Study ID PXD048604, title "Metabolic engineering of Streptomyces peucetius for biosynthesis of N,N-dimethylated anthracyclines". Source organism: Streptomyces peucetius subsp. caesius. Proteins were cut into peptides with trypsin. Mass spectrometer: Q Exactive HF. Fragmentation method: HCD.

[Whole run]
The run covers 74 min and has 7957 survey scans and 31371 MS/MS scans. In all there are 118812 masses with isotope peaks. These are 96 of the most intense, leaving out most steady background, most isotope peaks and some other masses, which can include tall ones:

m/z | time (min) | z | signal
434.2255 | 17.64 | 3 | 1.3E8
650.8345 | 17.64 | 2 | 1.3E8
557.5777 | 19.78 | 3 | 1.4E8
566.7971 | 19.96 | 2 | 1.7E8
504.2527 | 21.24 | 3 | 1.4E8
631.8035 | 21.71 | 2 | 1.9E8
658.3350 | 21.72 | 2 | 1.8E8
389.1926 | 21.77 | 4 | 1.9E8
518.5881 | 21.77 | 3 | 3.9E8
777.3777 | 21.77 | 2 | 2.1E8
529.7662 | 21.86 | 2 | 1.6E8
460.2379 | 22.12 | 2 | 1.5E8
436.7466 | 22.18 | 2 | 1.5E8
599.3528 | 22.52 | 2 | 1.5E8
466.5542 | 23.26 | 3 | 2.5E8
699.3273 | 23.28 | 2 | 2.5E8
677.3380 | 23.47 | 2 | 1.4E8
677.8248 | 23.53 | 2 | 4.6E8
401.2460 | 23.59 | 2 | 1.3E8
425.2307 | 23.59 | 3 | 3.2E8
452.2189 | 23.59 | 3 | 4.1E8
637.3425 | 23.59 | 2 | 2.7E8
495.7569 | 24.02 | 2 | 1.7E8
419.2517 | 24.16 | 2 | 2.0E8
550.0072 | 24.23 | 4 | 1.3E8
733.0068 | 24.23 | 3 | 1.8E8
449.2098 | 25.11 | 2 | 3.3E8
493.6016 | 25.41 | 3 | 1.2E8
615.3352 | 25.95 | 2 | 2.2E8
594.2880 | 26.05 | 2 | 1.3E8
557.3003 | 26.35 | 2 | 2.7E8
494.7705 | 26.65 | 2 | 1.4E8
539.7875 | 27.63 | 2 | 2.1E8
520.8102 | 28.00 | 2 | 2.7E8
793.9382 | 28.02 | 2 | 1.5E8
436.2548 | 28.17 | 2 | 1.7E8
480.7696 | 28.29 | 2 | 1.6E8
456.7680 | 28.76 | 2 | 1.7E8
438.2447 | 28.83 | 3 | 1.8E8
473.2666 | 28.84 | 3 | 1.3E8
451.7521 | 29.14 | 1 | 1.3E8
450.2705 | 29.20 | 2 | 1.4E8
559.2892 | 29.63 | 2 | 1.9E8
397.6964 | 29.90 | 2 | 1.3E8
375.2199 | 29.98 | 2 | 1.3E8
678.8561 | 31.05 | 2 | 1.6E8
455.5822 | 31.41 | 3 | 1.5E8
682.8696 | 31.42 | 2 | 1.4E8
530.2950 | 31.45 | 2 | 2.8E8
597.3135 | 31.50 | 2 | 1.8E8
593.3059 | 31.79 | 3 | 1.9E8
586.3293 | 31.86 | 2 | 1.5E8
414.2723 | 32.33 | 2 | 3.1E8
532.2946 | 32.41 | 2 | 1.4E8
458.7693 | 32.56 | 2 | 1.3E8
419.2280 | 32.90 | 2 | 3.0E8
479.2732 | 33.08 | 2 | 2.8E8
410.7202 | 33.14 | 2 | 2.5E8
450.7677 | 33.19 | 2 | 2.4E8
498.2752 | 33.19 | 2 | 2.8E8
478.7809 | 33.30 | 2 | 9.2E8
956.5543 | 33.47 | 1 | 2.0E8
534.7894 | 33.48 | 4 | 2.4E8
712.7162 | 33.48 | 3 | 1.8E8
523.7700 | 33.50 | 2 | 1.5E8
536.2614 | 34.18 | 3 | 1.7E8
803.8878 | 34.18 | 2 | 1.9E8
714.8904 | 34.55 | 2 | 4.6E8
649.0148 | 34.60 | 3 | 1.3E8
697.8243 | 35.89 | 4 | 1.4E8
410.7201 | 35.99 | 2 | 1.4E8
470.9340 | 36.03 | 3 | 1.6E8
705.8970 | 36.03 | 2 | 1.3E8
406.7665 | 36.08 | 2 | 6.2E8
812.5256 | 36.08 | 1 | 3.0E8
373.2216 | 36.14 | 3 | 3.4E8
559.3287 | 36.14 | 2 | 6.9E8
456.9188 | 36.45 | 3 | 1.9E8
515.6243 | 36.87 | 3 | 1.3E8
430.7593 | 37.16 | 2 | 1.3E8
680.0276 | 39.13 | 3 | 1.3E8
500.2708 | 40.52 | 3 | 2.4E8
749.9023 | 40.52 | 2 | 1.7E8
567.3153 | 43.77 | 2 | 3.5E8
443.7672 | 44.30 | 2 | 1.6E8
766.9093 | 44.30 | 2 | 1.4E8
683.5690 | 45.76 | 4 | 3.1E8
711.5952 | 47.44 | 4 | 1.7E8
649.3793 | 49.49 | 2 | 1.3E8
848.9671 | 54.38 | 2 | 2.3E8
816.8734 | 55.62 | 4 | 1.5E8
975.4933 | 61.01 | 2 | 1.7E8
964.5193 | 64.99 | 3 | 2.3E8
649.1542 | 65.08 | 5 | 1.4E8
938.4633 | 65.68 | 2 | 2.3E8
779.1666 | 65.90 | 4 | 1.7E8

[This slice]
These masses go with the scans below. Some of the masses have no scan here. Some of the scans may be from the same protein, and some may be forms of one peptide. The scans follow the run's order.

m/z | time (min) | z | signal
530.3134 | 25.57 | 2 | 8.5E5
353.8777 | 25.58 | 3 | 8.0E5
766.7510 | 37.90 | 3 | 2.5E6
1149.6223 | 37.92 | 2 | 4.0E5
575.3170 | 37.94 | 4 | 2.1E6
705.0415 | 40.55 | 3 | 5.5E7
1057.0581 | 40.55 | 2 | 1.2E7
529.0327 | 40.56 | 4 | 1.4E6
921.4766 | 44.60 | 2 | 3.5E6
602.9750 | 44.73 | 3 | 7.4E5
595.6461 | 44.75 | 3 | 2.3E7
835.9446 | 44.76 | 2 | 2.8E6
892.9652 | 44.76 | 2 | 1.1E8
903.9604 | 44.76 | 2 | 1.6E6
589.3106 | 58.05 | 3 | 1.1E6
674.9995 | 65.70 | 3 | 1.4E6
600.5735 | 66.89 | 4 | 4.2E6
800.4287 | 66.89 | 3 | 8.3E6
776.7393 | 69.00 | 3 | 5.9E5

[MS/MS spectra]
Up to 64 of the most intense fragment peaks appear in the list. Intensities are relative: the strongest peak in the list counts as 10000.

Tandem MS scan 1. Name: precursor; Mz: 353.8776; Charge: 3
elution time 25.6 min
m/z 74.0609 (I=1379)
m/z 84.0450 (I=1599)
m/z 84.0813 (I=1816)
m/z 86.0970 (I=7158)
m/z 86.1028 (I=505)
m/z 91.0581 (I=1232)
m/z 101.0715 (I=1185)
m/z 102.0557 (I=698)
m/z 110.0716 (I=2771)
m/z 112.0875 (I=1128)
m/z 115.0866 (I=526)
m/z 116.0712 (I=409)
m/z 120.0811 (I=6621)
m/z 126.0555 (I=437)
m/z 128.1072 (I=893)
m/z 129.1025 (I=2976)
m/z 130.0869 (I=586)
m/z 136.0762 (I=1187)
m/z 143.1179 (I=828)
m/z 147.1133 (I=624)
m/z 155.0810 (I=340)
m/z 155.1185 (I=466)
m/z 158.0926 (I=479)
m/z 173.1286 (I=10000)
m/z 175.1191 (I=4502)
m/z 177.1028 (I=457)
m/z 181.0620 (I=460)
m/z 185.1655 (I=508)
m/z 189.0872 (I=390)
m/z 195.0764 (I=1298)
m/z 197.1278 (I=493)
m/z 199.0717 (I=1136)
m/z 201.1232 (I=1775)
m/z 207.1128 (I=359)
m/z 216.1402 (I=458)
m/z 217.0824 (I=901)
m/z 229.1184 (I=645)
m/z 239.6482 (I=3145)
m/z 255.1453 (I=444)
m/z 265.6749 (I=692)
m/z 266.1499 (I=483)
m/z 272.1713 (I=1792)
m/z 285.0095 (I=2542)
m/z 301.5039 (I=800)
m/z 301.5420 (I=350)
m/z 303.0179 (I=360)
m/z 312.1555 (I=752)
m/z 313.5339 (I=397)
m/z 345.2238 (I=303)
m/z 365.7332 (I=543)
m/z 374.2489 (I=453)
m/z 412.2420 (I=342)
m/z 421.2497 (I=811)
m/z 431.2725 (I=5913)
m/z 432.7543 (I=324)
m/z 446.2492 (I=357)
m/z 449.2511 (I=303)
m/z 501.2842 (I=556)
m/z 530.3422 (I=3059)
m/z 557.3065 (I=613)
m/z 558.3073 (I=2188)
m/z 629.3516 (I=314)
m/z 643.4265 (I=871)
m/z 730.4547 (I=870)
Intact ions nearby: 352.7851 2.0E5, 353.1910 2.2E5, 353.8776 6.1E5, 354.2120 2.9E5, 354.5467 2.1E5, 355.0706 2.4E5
Fragment matches: a1 at 74.0609, imm E-H2O at 84.0450, imm K-NH3 at 84.0813, imm L/I at 86.0970, imm E at 102.0557, imm R-NH3 at 112.0875, y1-NH3 at 158.0926, a2 at 173.1286, y1 at 175.1191, internal ES-CO at 189.0872, internal ES-H2O at 199.0717, b2 at 201.1232, y4^2 at 216.1402, internal ES at 217.0824, internal VE at 229.1184, y5^2 at 265.6749, b3-H2O at 312.1555, y7^2 at 365.7332, y3 at 374.2489, y8-H2O^2 at 421.2497, y4 at 431.2725, y5 at 530.3422, b6 at 629.3516, y6 at 643.4265, y7 at 730.4547
Top hit: TVESLVGAKR (99%)

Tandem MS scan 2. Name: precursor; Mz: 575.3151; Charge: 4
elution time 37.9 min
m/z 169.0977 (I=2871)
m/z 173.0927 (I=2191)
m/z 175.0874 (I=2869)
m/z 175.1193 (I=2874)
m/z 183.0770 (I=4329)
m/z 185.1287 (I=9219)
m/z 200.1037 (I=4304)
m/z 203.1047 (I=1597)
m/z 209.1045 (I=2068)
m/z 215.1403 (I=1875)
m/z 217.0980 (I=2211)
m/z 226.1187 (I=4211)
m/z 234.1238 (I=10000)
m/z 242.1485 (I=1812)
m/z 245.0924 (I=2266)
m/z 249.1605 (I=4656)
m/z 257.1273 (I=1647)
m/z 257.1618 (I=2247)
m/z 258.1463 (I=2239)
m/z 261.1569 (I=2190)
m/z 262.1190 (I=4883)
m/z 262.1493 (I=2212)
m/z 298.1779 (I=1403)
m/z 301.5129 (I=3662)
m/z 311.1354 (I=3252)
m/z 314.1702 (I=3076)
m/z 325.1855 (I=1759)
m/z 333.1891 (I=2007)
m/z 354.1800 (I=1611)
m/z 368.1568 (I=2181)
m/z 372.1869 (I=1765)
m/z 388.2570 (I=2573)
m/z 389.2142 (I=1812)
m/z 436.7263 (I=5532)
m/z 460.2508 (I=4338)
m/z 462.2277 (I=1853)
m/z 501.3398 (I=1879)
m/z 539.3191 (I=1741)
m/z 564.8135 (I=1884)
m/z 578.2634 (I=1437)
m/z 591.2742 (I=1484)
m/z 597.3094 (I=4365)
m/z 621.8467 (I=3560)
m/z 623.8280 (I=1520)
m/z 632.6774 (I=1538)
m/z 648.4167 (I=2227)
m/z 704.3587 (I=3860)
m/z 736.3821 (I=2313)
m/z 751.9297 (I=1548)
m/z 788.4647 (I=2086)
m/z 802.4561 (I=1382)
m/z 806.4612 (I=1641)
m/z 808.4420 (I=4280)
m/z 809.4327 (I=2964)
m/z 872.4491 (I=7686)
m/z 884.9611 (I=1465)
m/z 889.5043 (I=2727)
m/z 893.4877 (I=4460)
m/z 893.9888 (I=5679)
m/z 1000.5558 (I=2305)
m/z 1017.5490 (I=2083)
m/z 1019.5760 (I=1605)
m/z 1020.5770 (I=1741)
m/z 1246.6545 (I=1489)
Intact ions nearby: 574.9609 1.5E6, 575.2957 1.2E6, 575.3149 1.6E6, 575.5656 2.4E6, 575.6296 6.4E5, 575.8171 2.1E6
Fragment matches: b2 at 185.1287, y2 at 261.1569, b3 at 314.1702, y3-NH3 at 372.1869, y3 at 389.2142, y4 at 460.2508, y5 at 597.3094, y12^2 at 623.8280, b15-H2O^2 at 736.3821, y15^2 at 808.4420, y17^2 at 893.4877, y17^2 M+1 at 893.9888, y12 at 1246.6545
Top hit: ALEAQGINVRPGPDALVHAQNK (90%)

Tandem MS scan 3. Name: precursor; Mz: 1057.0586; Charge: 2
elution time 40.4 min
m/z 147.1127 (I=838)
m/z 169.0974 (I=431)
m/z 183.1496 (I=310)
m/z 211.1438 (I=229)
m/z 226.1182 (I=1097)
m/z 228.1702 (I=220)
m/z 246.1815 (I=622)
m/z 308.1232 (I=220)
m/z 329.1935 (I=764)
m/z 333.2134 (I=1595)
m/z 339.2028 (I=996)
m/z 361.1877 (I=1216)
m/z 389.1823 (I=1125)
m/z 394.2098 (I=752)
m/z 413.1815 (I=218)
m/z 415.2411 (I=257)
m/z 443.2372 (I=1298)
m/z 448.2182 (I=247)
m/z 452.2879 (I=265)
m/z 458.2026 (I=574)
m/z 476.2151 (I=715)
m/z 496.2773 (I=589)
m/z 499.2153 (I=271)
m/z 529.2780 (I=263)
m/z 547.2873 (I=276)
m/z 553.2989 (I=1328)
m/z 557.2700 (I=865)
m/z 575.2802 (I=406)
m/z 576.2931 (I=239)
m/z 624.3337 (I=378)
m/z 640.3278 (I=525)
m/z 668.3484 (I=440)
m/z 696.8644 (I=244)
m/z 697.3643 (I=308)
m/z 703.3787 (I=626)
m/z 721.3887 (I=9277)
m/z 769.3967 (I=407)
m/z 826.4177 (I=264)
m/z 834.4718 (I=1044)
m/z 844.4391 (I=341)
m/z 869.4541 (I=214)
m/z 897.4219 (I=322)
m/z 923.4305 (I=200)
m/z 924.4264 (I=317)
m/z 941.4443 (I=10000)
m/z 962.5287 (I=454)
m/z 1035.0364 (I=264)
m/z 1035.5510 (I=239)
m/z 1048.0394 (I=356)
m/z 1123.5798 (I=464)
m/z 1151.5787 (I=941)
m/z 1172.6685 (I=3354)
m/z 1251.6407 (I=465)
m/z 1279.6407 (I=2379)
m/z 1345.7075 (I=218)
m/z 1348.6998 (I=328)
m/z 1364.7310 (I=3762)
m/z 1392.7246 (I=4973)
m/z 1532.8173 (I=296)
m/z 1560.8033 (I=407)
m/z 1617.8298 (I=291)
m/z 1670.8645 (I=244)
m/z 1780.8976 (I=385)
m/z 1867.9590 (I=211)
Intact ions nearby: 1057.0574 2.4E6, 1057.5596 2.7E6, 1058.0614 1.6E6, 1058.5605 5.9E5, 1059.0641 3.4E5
Fragment matches: y1 at 147.1127, internal PA at 169.0974, internal PI-CO at 183.1496, internal PI at 211.1438, internal PQ at 226.1182, y2-H2O at 228.1702, y2 at 246.1815, internal GYS at 308.1232, b3 at 329.1935, y3 at 333.2134, internal PIQ at 339.2028, internal PAGY at 389.1823, a4 at 415.2411, b4 at 443.2372, internal PIQI at 452.2879, internal PAGYS at 476.2151, y4 at 496.2773, internal PQTGD at 499.2153, y5 at 553.2989, internal PAGYSV at 575.2802, b11^2 at 576.2931, y6 at 624.3337, b12^2 at 640.3278, b6 at 668.3484, b13^2 at 696.8644, b13^2 M+1 at 697.3643, y7-H2O at 703.3787, y7 at 721.3887, b7 at 769.3967, b8 at 826.4177, y8 at 834.4718, b9-H2O at 923.4305, b9-NH3 at 924.4264, b9 at 941.4443, y9 at 962.5287, a11 at 1123.5798, b11 at 1151.5787, y11 at 1172.6685, a12 at 1251.6407, b12 at 1279.6407, a13 at 1364.7310, b13 at 1392.7246, a15 at 1532.8173, b15 at 1560.8033, b16 at 1617.8298, y16 at 1670.8645, b17 at 1780.8976
Top hit: TARNPQTGDPIQIPAGYSVK (99%)
Source protein: HU family DNA-binding protein (OGH68_13450, A0ABY6I5X0)

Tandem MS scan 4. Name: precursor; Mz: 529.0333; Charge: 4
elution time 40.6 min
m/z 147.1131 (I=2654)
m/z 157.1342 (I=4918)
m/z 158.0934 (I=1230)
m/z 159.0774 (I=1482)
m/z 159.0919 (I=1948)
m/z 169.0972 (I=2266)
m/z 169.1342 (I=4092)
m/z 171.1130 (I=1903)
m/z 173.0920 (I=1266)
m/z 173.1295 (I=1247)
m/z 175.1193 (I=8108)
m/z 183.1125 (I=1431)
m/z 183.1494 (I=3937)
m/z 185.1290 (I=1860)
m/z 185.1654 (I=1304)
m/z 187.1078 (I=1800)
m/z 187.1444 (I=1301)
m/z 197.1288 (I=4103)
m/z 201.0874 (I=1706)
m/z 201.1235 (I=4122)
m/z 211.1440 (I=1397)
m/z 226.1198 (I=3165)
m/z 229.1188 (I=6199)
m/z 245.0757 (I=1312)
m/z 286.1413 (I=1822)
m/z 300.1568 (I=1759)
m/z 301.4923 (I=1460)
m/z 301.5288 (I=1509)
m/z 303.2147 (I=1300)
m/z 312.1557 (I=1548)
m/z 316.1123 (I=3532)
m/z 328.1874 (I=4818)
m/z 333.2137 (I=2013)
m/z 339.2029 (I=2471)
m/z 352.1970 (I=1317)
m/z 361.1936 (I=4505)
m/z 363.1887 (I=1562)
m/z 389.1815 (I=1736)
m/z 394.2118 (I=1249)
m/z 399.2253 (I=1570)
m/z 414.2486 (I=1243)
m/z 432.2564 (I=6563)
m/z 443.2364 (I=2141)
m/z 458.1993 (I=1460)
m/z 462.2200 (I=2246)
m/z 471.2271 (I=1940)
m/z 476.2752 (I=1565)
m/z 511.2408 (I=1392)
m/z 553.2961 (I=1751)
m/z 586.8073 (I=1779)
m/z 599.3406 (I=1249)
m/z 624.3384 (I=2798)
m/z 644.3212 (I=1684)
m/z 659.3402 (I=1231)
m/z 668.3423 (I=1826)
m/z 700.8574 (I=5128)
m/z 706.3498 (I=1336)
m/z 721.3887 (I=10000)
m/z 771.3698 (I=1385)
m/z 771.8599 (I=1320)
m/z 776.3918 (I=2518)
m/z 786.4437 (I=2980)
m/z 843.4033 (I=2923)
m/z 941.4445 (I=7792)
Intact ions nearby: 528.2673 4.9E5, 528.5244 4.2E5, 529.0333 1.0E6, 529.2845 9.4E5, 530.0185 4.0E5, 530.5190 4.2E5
Same neutral mass as scan 3, in a different charge state and at about the same time. Recurring here: that scan's b4, b6, b9, y1, y3, y5, y6 and y7.
Fragment matches: y1 at 147.1131, b2 at 173.0920, internal PAG at 226.1198, y3 at 333.2137, internal PIQ at 339.2029, y7-H2O^2 at 352.1970, y7^2 at 361.1936, internal PAGY at 389.1815, b4 at 443.2364, b9-H2O^2 at 462.2200, b9^2 at 471.2271, b10-NH3^2 at 511.2408, y5 at 553.2961, y6 at 624.3384, b6 at 668.3423, y7 at 721.3887, b9 at 941.4445
Top hit: TARNPQTGDPIQIPAGYSVK (90%)
Source protein: HU family DNA-binding protein (OGH68_13450, A0ABY6I5X0)

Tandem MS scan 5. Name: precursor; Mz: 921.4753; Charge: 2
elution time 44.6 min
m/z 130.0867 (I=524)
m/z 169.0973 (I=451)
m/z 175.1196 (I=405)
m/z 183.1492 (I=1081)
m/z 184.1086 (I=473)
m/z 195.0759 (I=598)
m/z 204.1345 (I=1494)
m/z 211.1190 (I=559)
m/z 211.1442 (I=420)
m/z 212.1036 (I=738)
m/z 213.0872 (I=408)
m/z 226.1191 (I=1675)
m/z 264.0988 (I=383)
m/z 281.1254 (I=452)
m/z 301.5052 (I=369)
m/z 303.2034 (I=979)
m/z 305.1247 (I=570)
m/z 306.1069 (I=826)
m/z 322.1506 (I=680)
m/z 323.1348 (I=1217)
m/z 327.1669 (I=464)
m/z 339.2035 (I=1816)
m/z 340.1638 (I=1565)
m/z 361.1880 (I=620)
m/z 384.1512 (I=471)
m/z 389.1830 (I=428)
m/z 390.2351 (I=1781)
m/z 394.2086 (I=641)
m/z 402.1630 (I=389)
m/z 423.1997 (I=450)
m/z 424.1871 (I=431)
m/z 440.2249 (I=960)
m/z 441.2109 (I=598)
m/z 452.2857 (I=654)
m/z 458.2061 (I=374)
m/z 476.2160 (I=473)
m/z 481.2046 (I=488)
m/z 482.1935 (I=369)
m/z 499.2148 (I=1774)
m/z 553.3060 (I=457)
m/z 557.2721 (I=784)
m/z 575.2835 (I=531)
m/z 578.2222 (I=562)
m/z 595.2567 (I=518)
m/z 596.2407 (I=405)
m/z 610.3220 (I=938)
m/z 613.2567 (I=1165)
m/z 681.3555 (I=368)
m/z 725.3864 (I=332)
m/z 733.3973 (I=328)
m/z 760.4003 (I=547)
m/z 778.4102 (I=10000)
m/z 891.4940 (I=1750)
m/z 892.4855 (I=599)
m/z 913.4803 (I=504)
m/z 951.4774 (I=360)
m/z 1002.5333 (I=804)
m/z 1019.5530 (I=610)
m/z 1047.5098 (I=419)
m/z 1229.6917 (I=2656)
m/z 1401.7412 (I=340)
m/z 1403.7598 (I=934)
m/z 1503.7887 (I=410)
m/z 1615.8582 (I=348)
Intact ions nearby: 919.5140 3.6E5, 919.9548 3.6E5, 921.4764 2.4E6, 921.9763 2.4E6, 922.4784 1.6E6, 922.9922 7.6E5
Fragment matches: no ion series assigned
Top hit: no reliable match

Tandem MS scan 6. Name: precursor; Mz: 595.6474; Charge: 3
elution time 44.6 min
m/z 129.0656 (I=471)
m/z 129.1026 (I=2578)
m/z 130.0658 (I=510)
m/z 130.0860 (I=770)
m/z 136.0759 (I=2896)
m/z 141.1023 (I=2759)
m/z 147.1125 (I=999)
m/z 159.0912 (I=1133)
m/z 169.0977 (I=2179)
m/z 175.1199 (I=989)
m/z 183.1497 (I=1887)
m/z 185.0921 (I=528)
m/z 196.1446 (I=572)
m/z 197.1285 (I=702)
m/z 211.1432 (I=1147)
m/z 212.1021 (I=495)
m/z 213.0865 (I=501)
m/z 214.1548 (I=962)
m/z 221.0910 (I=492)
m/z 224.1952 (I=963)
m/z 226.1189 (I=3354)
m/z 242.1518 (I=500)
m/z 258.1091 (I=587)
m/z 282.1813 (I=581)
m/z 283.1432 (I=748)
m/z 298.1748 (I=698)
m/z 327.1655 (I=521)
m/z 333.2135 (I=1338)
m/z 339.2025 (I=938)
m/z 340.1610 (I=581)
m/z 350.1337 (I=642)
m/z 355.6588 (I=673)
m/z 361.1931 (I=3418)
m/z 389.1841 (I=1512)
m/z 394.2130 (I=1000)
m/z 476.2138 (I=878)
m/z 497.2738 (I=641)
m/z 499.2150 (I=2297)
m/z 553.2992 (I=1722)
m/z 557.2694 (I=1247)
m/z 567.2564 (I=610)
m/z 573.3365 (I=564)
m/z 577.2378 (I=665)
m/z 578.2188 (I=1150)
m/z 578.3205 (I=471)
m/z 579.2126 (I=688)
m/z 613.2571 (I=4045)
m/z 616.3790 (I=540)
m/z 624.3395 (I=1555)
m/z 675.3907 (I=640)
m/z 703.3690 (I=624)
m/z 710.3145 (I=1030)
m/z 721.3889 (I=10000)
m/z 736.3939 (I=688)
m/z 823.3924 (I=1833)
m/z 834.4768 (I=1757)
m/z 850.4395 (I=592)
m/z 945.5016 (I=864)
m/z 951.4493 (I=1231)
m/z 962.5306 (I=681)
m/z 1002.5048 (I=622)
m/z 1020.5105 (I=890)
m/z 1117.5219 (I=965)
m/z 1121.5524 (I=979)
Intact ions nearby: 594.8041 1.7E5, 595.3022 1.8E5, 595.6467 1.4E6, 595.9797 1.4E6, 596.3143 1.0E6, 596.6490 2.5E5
Relative to scan 3, the neutral mass is about 328.18 Da lighter. The peaks in common include that scan's y1, y3, y5, y6, y7, y8 and y9. Moved by the same mass: scan 3's b6 to 340.1610 (b3 here), b9 to 613.2571 (b6 here), b11 to 823.3924 (b8 here), b12 to 951.4493 (b9 here).
Fragment matches: internal AG at 129.0656, y1-H2O at 129.1026, y1-NH3 at 130.0860, imm Y at 136.0759, internal PA-CO at 141.1023, y1 at 147.1125, internal PA at 169.0977, internal PI-CO at 183.1497, internal DP-CO at 185.0921, internal PI at 211.1432, b2 at 212.1021, internal DP at 213.0865, internal IQ-CO at 214.1548, internal GY at 221.0910, internal PQ at 226.1189, internal IQ at 242.1518, internal IPA at 282.1813, internal PQT at 327.1655, y3 at 333.2135, internal PIQ at 339.2025, b3 at 340.1610, y7^2 at 361.1931, internal PAGY at 389.1841, internal PAGYS at 476.2138, internal PQTGD at 499.2150, y5 at 553.2992, y11-NH3^2 at 578.3205, b6 at 613.2571, y6 at 624.3395, y7-H2O at 703.3690, b7 at 710.3145, y7 at 721.3889, b8 at 823.3924, y8 at 834.4768, y9-NH3 at 945.5016, b9 at 951.4493, y9 at 962.5306
Top hit: NPQTGDPIQIPAGYSVK (98%)
Source protein: HU family DNA-binding protein (OGH68_13450, A0ABY6I5X0)

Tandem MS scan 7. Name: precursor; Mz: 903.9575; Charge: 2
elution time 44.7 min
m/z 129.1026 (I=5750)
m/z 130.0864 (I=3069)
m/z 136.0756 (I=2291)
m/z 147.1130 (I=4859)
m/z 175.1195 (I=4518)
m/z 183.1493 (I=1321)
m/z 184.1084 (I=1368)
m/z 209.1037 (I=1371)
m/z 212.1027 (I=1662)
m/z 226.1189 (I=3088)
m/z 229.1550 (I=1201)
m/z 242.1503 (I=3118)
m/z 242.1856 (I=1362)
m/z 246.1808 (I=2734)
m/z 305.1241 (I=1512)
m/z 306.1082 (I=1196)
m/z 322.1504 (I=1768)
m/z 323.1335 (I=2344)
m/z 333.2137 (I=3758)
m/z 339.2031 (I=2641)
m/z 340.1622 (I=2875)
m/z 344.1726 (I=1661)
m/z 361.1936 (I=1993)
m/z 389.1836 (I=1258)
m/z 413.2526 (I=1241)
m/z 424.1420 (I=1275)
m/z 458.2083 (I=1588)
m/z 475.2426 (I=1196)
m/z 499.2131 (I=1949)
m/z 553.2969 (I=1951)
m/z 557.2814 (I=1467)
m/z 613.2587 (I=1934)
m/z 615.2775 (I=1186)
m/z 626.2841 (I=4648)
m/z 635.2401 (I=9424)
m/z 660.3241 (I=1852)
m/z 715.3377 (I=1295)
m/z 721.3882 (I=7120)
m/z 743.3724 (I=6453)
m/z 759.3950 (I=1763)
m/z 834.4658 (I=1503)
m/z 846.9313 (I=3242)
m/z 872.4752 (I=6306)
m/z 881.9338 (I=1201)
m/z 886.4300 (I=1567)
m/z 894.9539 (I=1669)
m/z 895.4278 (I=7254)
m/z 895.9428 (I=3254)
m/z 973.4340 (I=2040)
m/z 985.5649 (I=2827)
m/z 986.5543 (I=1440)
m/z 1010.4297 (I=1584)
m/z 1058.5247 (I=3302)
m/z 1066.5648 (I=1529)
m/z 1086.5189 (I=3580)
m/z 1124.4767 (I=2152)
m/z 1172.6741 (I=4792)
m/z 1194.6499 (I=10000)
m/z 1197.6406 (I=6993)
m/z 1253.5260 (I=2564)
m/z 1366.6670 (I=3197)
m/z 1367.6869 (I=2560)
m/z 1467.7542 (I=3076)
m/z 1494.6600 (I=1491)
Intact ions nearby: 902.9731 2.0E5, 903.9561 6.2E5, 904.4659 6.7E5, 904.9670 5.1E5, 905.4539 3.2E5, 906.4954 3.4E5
Compared with scan 6, this peptide measures about 21.98 Da heavier. The peaks in common include that scan's b2, b3, y1, y3, y5, y7 and y8. Moved by the same mass: that scan's b6 to 635.2401, b9 to 973.4340.
Fragment matches: y1-H2O at 129.1026, y1-NH3 at 130.0864, imm Y at 136.0756, y1 at 147.1130, a2 at 184.1084, b2 at 212.1027, internal PAG at 226.1189, y2-NH3 at 229.1550, y2 at 246.1808, b3-H2O at 322.1504, b3-NH3 at 323.1335, y3 at 333.2137, internal PIQ at 339.2031, b3 at 340.1622, internal PAGY at 389.1836, internal QTGD[+21.9819] at 424.1420, y5 at 553.2969, b6 at 635.2401, y7 at 721.3882, y8 at 834.4658, y16^2 at 846.9313, parent-H2O^2 at 894.9539, b9 at 973.4340, a10 at 1058.5247, b10 at 1086.5189, y11 at 1172.6741, y14 at 1467.7542
Top hit: NPQTGDPIQIPAGYSVK, carrying a sodium ion in place of a proton (+21.982 Da) at an undetermined site (90%)
Source protein: HU family DNA-binding protein (OGH68_13450, A0ABY6I5X0)

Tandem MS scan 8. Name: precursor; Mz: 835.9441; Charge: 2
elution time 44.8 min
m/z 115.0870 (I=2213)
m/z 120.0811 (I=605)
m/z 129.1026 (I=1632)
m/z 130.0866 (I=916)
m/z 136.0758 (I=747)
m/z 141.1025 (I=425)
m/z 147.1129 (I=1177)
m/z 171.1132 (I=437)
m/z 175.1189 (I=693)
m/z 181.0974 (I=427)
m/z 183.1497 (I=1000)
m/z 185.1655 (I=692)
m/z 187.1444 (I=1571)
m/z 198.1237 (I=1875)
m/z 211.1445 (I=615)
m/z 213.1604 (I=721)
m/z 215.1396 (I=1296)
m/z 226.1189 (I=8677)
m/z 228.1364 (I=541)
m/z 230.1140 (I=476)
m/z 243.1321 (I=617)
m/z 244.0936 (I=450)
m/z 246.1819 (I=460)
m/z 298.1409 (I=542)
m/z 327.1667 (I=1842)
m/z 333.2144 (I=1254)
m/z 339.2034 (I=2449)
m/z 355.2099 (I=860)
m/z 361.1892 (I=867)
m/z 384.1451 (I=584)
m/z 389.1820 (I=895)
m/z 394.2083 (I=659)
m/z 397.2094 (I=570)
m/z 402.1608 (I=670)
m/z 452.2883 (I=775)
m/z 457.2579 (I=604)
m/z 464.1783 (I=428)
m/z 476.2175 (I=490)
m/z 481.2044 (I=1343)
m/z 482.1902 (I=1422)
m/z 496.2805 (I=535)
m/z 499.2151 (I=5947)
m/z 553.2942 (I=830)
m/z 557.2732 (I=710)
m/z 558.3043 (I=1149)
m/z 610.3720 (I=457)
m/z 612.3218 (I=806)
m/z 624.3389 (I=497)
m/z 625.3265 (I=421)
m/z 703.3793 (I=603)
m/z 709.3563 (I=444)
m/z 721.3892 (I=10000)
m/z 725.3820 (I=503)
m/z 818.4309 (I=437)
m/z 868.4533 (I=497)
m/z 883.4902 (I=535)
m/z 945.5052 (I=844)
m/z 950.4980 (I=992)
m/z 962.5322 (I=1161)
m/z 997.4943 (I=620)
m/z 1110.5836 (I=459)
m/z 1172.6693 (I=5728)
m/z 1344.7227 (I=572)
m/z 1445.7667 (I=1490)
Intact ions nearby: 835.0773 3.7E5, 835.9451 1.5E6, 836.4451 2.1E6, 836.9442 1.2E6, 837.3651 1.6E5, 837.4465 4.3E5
Against scan 6, this peptide measures about 114.05 Da lighter. The two peak together, so the shorter may have broken off the longer in the ion source. Shared peaks include that scan's y1, y3, y5, y6, y7 and y9. Moved by the same mass: scan 6's b3 to 226.1189 (b2 here), b6 to 499.2151 (b5 here), b8 to 709.3563 (b7 here).
Fragment matches: y1-H2O at 129.1026, y1-NH3 at 130.0866, imm Y at 136.0758, y1 at 147.1129, internal PI-CO at 183.1497, a2 at 198.1237, internal PI at 211.1445, b2 at 226.1189, internal QT at 230.1140, y2 at 246.1819, b3 at 327.1667, y3 at 333.2144, internal PIQ at 339.2034, internal PAGY at 389.1820, internal QTGD at 402.1608, internal PIQI at 452.2883, internal PAGYS at 476.2175, b5-H2O at 481.2044, b5-NH3 at 482.1902, y4 at 496.2805, b5 at 499.2151, y5 at 553.2942, y6 at 624.3389, y7-H2O at 703.3793, b7 at 709.3563, y7 at 721.3892, y9-NH3 at 945.5052, b9 at 950.4980, y9 at 962.5322, y11 at 1172.6693, y13 at 1344.7227, y14 at 1445.7667
Top hit: PQTGDPIQIPAGYSVK (99%)
Source protein: HU family DNA-binding protein (OGH68_13450, A0ABY6I5X0)

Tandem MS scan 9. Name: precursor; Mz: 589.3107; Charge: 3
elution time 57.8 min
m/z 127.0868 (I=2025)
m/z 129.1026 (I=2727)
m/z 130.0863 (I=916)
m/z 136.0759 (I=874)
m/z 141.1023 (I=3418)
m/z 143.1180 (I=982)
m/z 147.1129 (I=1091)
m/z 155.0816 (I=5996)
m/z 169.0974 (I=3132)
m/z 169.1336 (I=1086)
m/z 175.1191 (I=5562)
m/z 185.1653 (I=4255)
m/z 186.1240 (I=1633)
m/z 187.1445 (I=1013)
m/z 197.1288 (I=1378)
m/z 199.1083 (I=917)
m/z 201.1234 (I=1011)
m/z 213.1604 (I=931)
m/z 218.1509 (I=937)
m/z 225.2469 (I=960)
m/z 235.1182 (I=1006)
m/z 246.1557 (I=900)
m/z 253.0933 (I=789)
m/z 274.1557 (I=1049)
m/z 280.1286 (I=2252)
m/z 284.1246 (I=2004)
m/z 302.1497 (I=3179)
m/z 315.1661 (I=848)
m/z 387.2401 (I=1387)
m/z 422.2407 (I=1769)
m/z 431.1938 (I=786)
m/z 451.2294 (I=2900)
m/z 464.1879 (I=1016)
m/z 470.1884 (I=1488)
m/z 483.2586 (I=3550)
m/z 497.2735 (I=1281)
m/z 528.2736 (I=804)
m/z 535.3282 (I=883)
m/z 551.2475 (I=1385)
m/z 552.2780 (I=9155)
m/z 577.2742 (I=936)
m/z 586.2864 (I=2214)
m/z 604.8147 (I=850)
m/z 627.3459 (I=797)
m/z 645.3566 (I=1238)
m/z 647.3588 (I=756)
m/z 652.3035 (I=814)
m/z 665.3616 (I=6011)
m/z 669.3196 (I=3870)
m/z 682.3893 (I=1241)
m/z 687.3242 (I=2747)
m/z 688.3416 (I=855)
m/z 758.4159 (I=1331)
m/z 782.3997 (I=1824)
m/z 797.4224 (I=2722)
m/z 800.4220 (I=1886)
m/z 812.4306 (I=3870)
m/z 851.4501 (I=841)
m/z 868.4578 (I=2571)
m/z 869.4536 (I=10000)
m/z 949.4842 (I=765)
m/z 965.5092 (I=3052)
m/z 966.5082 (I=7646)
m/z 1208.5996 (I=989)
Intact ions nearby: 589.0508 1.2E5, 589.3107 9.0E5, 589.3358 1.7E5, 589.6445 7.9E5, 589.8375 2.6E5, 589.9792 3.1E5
Fragment matches: internal PG-CO at 127.0868, internal PG at 155.0816, y1 at 175.1191, internal VT at 201.1234, internal PGF at 302.1497, y3 at 451.2294, b4-NH3 at 470.1884, y4 at 552.2780, b5 at 586.2864, y5-H2O at 647.3588, y5 at 665.3616, b6-H2O at 669.3196, b6 at 687.3242, b7-H2O at 782.3997, b7 at 800.4220, y6 at 812.4306, y7-H2O at 851.4501, y7 at 869.4536, y8-NH3 at 949.4842, y8 at 966.5082
Top hit: [+57.0215]-GDEKVTIPGFLTFER (35%) / GDEK[+57.0215]VTIPGFLTFER (30%) / GDE[+57.0215]KVTIPGFLTFER (5%) / something else (30%)
Too few site-determining ions to place the modification firmly.
Source protein: HU family DNA-binding protein (OGH68_13450, A0ABY6I5X0), if the peptide is right

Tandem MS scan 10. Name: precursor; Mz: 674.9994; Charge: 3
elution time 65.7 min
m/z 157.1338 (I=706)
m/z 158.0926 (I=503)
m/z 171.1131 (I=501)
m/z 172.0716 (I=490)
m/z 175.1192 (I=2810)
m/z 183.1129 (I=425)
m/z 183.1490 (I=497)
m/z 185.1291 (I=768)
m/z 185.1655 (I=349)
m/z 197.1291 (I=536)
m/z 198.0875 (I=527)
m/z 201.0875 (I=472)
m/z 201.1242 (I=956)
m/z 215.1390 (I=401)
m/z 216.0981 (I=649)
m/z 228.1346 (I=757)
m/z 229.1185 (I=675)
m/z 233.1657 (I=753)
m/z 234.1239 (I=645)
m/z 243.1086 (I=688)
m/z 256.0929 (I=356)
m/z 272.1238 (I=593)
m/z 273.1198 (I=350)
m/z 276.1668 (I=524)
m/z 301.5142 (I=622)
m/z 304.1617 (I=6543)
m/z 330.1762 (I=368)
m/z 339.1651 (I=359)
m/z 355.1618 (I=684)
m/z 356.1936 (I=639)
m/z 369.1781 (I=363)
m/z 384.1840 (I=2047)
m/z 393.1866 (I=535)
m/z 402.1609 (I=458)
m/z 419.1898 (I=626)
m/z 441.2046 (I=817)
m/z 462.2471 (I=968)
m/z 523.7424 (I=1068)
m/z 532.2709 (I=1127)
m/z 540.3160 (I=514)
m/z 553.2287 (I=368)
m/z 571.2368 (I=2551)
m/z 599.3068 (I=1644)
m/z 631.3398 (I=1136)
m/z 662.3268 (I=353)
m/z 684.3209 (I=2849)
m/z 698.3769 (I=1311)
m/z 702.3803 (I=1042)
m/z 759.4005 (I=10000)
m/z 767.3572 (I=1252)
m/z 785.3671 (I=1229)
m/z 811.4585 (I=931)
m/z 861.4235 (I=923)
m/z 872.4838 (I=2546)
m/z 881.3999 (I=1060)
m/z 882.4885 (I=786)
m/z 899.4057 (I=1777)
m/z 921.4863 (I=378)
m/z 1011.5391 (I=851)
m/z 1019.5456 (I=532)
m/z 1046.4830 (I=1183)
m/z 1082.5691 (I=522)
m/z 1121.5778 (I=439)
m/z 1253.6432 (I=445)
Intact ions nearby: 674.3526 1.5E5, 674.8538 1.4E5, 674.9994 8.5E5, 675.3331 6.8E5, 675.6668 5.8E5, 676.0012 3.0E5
Fragment matches: b2 at 171.1131, y3^2 at 183.1129, y2-NH3 at 201.1242, b4-H2O at 339.1651, y6^2 at 369.1781, b8-H2O at 767.3572, b8 at 785.3671, y16^2 at 861.4235
Top hit: VAEGEGIELDGLTDEQFAK at M+2 (45%) / something else (55%)

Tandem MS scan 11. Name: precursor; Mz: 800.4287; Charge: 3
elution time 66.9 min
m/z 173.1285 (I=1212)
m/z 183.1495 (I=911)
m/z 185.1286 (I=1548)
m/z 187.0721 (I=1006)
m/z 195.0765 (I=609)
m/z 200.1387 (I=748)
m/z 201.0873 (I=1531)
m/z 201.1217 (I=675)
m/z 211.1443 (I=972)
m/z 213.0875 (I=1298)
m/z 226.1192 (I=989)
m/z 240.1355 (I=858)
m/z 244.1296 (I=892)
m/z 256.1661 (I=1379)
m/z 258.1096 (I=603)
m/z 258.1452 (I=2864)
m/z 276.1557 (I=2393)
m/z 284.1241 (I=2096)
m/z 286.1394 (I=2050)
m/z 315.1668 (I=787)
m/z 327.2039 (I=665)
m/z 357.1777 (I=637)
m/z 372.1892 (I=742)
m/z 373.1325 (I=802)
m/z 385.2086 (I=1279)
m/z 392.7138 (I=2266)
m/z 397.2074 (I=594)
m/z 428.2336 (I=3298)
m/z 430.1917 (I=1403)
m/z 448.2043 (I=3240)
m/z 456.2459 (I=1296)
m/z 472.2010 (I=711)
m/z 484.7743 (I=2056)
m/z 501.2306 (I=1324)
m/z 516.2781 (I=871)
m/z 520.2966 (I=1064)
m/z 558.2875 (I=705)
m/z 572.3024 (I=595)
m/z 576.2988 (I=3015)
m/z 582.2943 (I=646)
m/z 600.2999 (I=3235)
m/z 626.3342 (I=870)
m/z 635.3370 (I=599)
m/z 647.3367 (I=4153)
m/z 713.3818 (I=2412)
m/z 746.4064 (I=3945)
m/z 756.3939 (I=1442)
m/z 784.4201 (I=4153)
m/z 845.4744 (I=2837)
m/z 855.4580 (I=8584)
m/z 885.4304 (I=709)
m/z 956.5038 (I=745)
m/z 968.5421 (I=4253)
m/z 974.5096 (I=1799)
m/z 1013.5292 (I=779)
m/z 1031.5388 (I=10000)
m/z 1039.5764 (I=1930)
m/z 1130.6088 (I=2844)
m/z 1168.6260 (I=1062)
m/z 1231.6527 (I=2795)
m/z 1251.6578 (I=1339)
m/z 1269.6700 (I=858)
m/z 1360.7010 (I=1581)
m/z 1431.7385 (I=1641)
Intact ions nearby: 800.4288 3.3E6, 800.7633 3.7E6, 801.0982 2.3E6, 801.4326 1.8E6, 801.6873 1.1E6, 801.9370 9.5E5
Fragment matches: internal TV-CO at 173.1285, internal LA at 185.1286, internal DA at 187.0721, internal AK at 200.1387, internal AE at 201.0873, internal TV at 201.1217, b2-H2O at 226.1192, b2 at 244.1296, internal LAA at 256.1661, internal ADA at 258.1096, y2-H2O at 258.1452, y2 at 276.1557, internal DAV at 286.1394, b3 at 315.1668, internal AALA at 327.2039, internal ADAV at 357.1777, internal AKGD at 372.1892, internal ALAE at 385.2086, b8^2 at 392.7138, b9^2 at 428.2336, b4 at 430.1917, y4 at 448.2043, b10^2 at 484.7743, b5 at 501.2306, y10^2 at 516.2781, b11^2 at 520.2966, y5-H2O at 558.2875, a6 at 572.3024, y5 at 576.2988, b6-H2O at 582.2943, b6 at 600.2999, b13-H2O^2 at 626.3342, b13^2 at 635.3370, y6 at 647.3367, b7 at 713.3818, y7 at 746.4064, b8 at 784.4201, y8 at 845.4744, b9 at 855.4580, y9-H2O at 956.5038, b10 at 968.5421, y9 at 974.5096, y10-H2O at 1013.5292, y10 at 1031.5388, b11 at 1039.5764, y11 at 1130.6088, b12 at 1168.6260, y12 at 1231.6527, b13-H2O at 1251.6578, b13 at 1269.6700, y13 at 1360.7010, y14 at 1431.7385
Top hit: KDADAVLAALAETVGEVVAKGDEK (99%)
Source protein: HU family DNA-binding protein (OGH68_13450, A0ABY6I5X0)

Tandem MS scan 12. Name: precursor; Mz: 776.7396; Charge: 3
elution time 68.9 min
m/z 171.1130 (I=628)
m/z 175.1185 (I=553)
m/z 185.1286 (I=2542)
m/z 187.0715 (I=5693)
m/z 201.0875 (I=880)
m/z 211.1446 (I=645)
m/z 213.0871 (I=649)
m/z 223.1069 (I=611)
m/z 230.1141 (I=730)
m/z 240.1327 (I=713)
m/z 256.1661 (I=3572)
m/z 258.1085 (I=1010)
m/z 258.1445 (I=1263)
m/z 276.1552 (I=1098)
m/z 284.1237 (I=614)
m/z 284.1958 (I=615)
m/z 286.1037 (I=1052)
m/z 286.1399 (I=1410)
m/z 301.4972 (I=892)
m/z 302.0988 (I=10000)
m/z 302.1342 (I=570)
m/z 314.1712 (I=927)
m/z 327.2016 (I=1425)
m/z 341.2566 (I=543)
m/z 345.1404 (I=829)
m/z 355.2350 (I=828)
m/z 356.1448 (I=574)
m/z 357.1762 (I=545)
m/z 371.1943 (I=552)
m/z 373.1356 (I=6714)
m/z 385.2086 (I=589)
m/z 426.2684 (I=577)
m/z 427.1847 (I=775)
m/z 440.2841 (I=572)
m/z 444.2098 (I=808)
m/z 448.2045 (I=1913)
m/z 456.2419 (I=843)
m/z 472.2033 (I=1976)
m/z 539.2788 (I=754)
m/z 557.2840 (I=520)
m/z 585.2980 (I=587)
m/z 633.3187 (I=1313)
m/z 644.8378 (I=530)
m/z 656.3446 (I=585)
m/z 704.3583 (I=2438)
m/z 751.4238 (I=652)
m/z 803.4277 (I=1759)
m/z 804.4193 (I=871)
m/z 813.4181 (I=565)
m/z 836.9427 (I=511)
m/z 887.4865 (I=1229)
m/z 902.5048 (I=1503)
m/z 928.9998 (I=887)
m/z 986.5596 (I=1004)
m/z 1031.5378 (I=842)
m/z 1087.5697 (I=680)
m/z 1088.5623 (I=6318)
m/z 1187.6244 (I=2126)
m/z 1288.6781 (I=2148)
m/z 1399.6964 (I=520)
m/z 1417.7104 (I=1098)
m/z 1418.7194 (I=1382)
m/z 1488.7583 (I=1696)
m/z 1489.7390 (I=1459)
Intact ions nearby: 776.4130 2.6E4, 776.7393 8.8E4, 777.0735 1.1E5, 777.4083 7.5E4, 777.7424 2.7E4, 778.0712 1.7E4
Fragment matches: internal AV at 171.1130, internal LA at 185.1286, b2 at 187.0715, internal AE at 201.0875, internal LAA at 256.1661, internal ADA at 258.1085, y2-H2O at 258.1445, y2 at 276.1552, internal AET-H2O at 284.1237, internal AVL at 284.1958, internal DAV at 286.1399, b3 at 302.0988, internal AET at 302.1342, internal LAE at 314.1712, internal AALA at 327.2016, a4 at 345.1404, internal AVLA at 355.2350, internal ADAV at 357.1762, b4 at 373.1356, internal ALAE at 385.2086, a5 at 444.2098, y4 at 448.2045, b5 at 472.2033, y5 at 633.3187, y12^2 at 644.8378, y6 at 704.3583, y7 at 803.4277, y16^2 at 836.9427, y8 at 902.5048, y18^2 at 928.9998, y9 at 1031.5378, y10 at 1088.5623, y11 at 1187.6244, y12 at 1288.6781, y13-H2O at 1399.6964, y13 at 1417.7104, y13 M+1 at 1418.7194, y14 at 1488.7583
Top hit: DADAVLAALAETVGEVVAK[+57.0215]GDEK (75%) / something else (25%)
Source protein: HU family DNA-binding protein (OGH68_13450, A0ABY6I5X0), if the peptide is right

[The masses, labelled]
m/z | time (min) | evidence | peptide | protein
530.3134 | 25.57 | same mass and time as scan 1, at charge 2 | TVESLVGAKR | -
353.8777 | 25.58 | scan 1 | TVESLVGAKR | -
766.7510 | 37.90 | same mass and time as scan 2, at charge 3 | ALEAQGINVRPGPDALVHAQNK | -
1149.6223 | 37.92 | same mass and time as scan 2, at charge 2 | ALEAQGINVRPGPDALVHAQNK | -
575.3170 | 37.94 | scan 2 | ALEAQGINVRPGPDALVHAQNK | -
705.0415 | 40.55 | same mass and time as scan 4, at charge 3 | TARNPQTGDPIQIPAGYSVK | HU family DNA-binding protein (A0ABY6I5X0)
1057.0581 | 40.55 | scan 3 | TARNPQTGDPIQIPAGYSVK | HU family DNA-binding protein (A0ABY6I5X0)
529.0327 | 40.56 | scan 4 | TARNPQTGDPIQIPAGYSVK | HU family DNA-binding protein (A0ABY6I5X0)
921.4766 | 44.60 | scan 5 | unknown | -
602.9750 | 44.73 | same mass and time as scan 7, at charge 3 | NPQTGDPIQIPAGYSVK and a sodium ion in place of a proton (+21.982 Da), position not fixed by the fragments | HU family DNA-binding protein (A0ABY6I5X0)
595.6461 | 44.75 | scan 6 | NPQTGDPIQIPAGYSVK | HU family DNA-binding protein (A0ABY6I5X0)
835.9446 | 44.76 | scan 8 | PQTGDPIQIPAGYSVK | HU family DNA-binding protein (A0ABY6I5X0)
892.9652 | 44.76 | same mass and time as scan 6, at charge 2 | NPQTGDPIQIPAGYSVK | HU family DNA-binding protein (A0ABY6I5X0)
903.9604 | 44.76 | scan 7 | NPQTGDPIQIPAGYSVK with a sodium ion in place of a proton (+21.982 Da) (unlocalised) | HU family DNA-binding protein (A0ABY6I5X0)
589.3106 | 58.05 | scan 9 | [+57.0215]-GDEKVTIPGFLTFER (only a guess) | HU family DNA-binding protein (A0ABY6I5X0), if the peptide is right
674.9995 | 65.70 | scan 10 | VAEGEGIELDGLTDEQFAK at M+2 (only a guess) | -
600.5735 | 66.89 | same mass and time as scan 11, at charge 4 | KDADAVLAALAETVGEVVAKGDEK | HU family DNA-binding protein (A0ABY6I5X0)
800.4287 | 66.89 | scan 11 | KDADAVLAALAETVGEVVAKGDEK | HU family DNA-binding protein (A0ABY6I5X0)
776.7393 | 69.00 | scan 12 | DADAVLAALAETVGEVVAK[+57.0215]GDEK (uncertain) | HU family DNA-binding protein (A0ABY6I5X0), if the peptide is right

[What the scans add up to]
- Scans 3, 4, 6, 7, 8 and 11: 4 peptides of HU family DNA-binding protein (OGH68_13450, A0ABY6I5X0). These scans cover residues 19-42 and 60-79 of its 93 residues. Scans 9 and 12 may belong here too.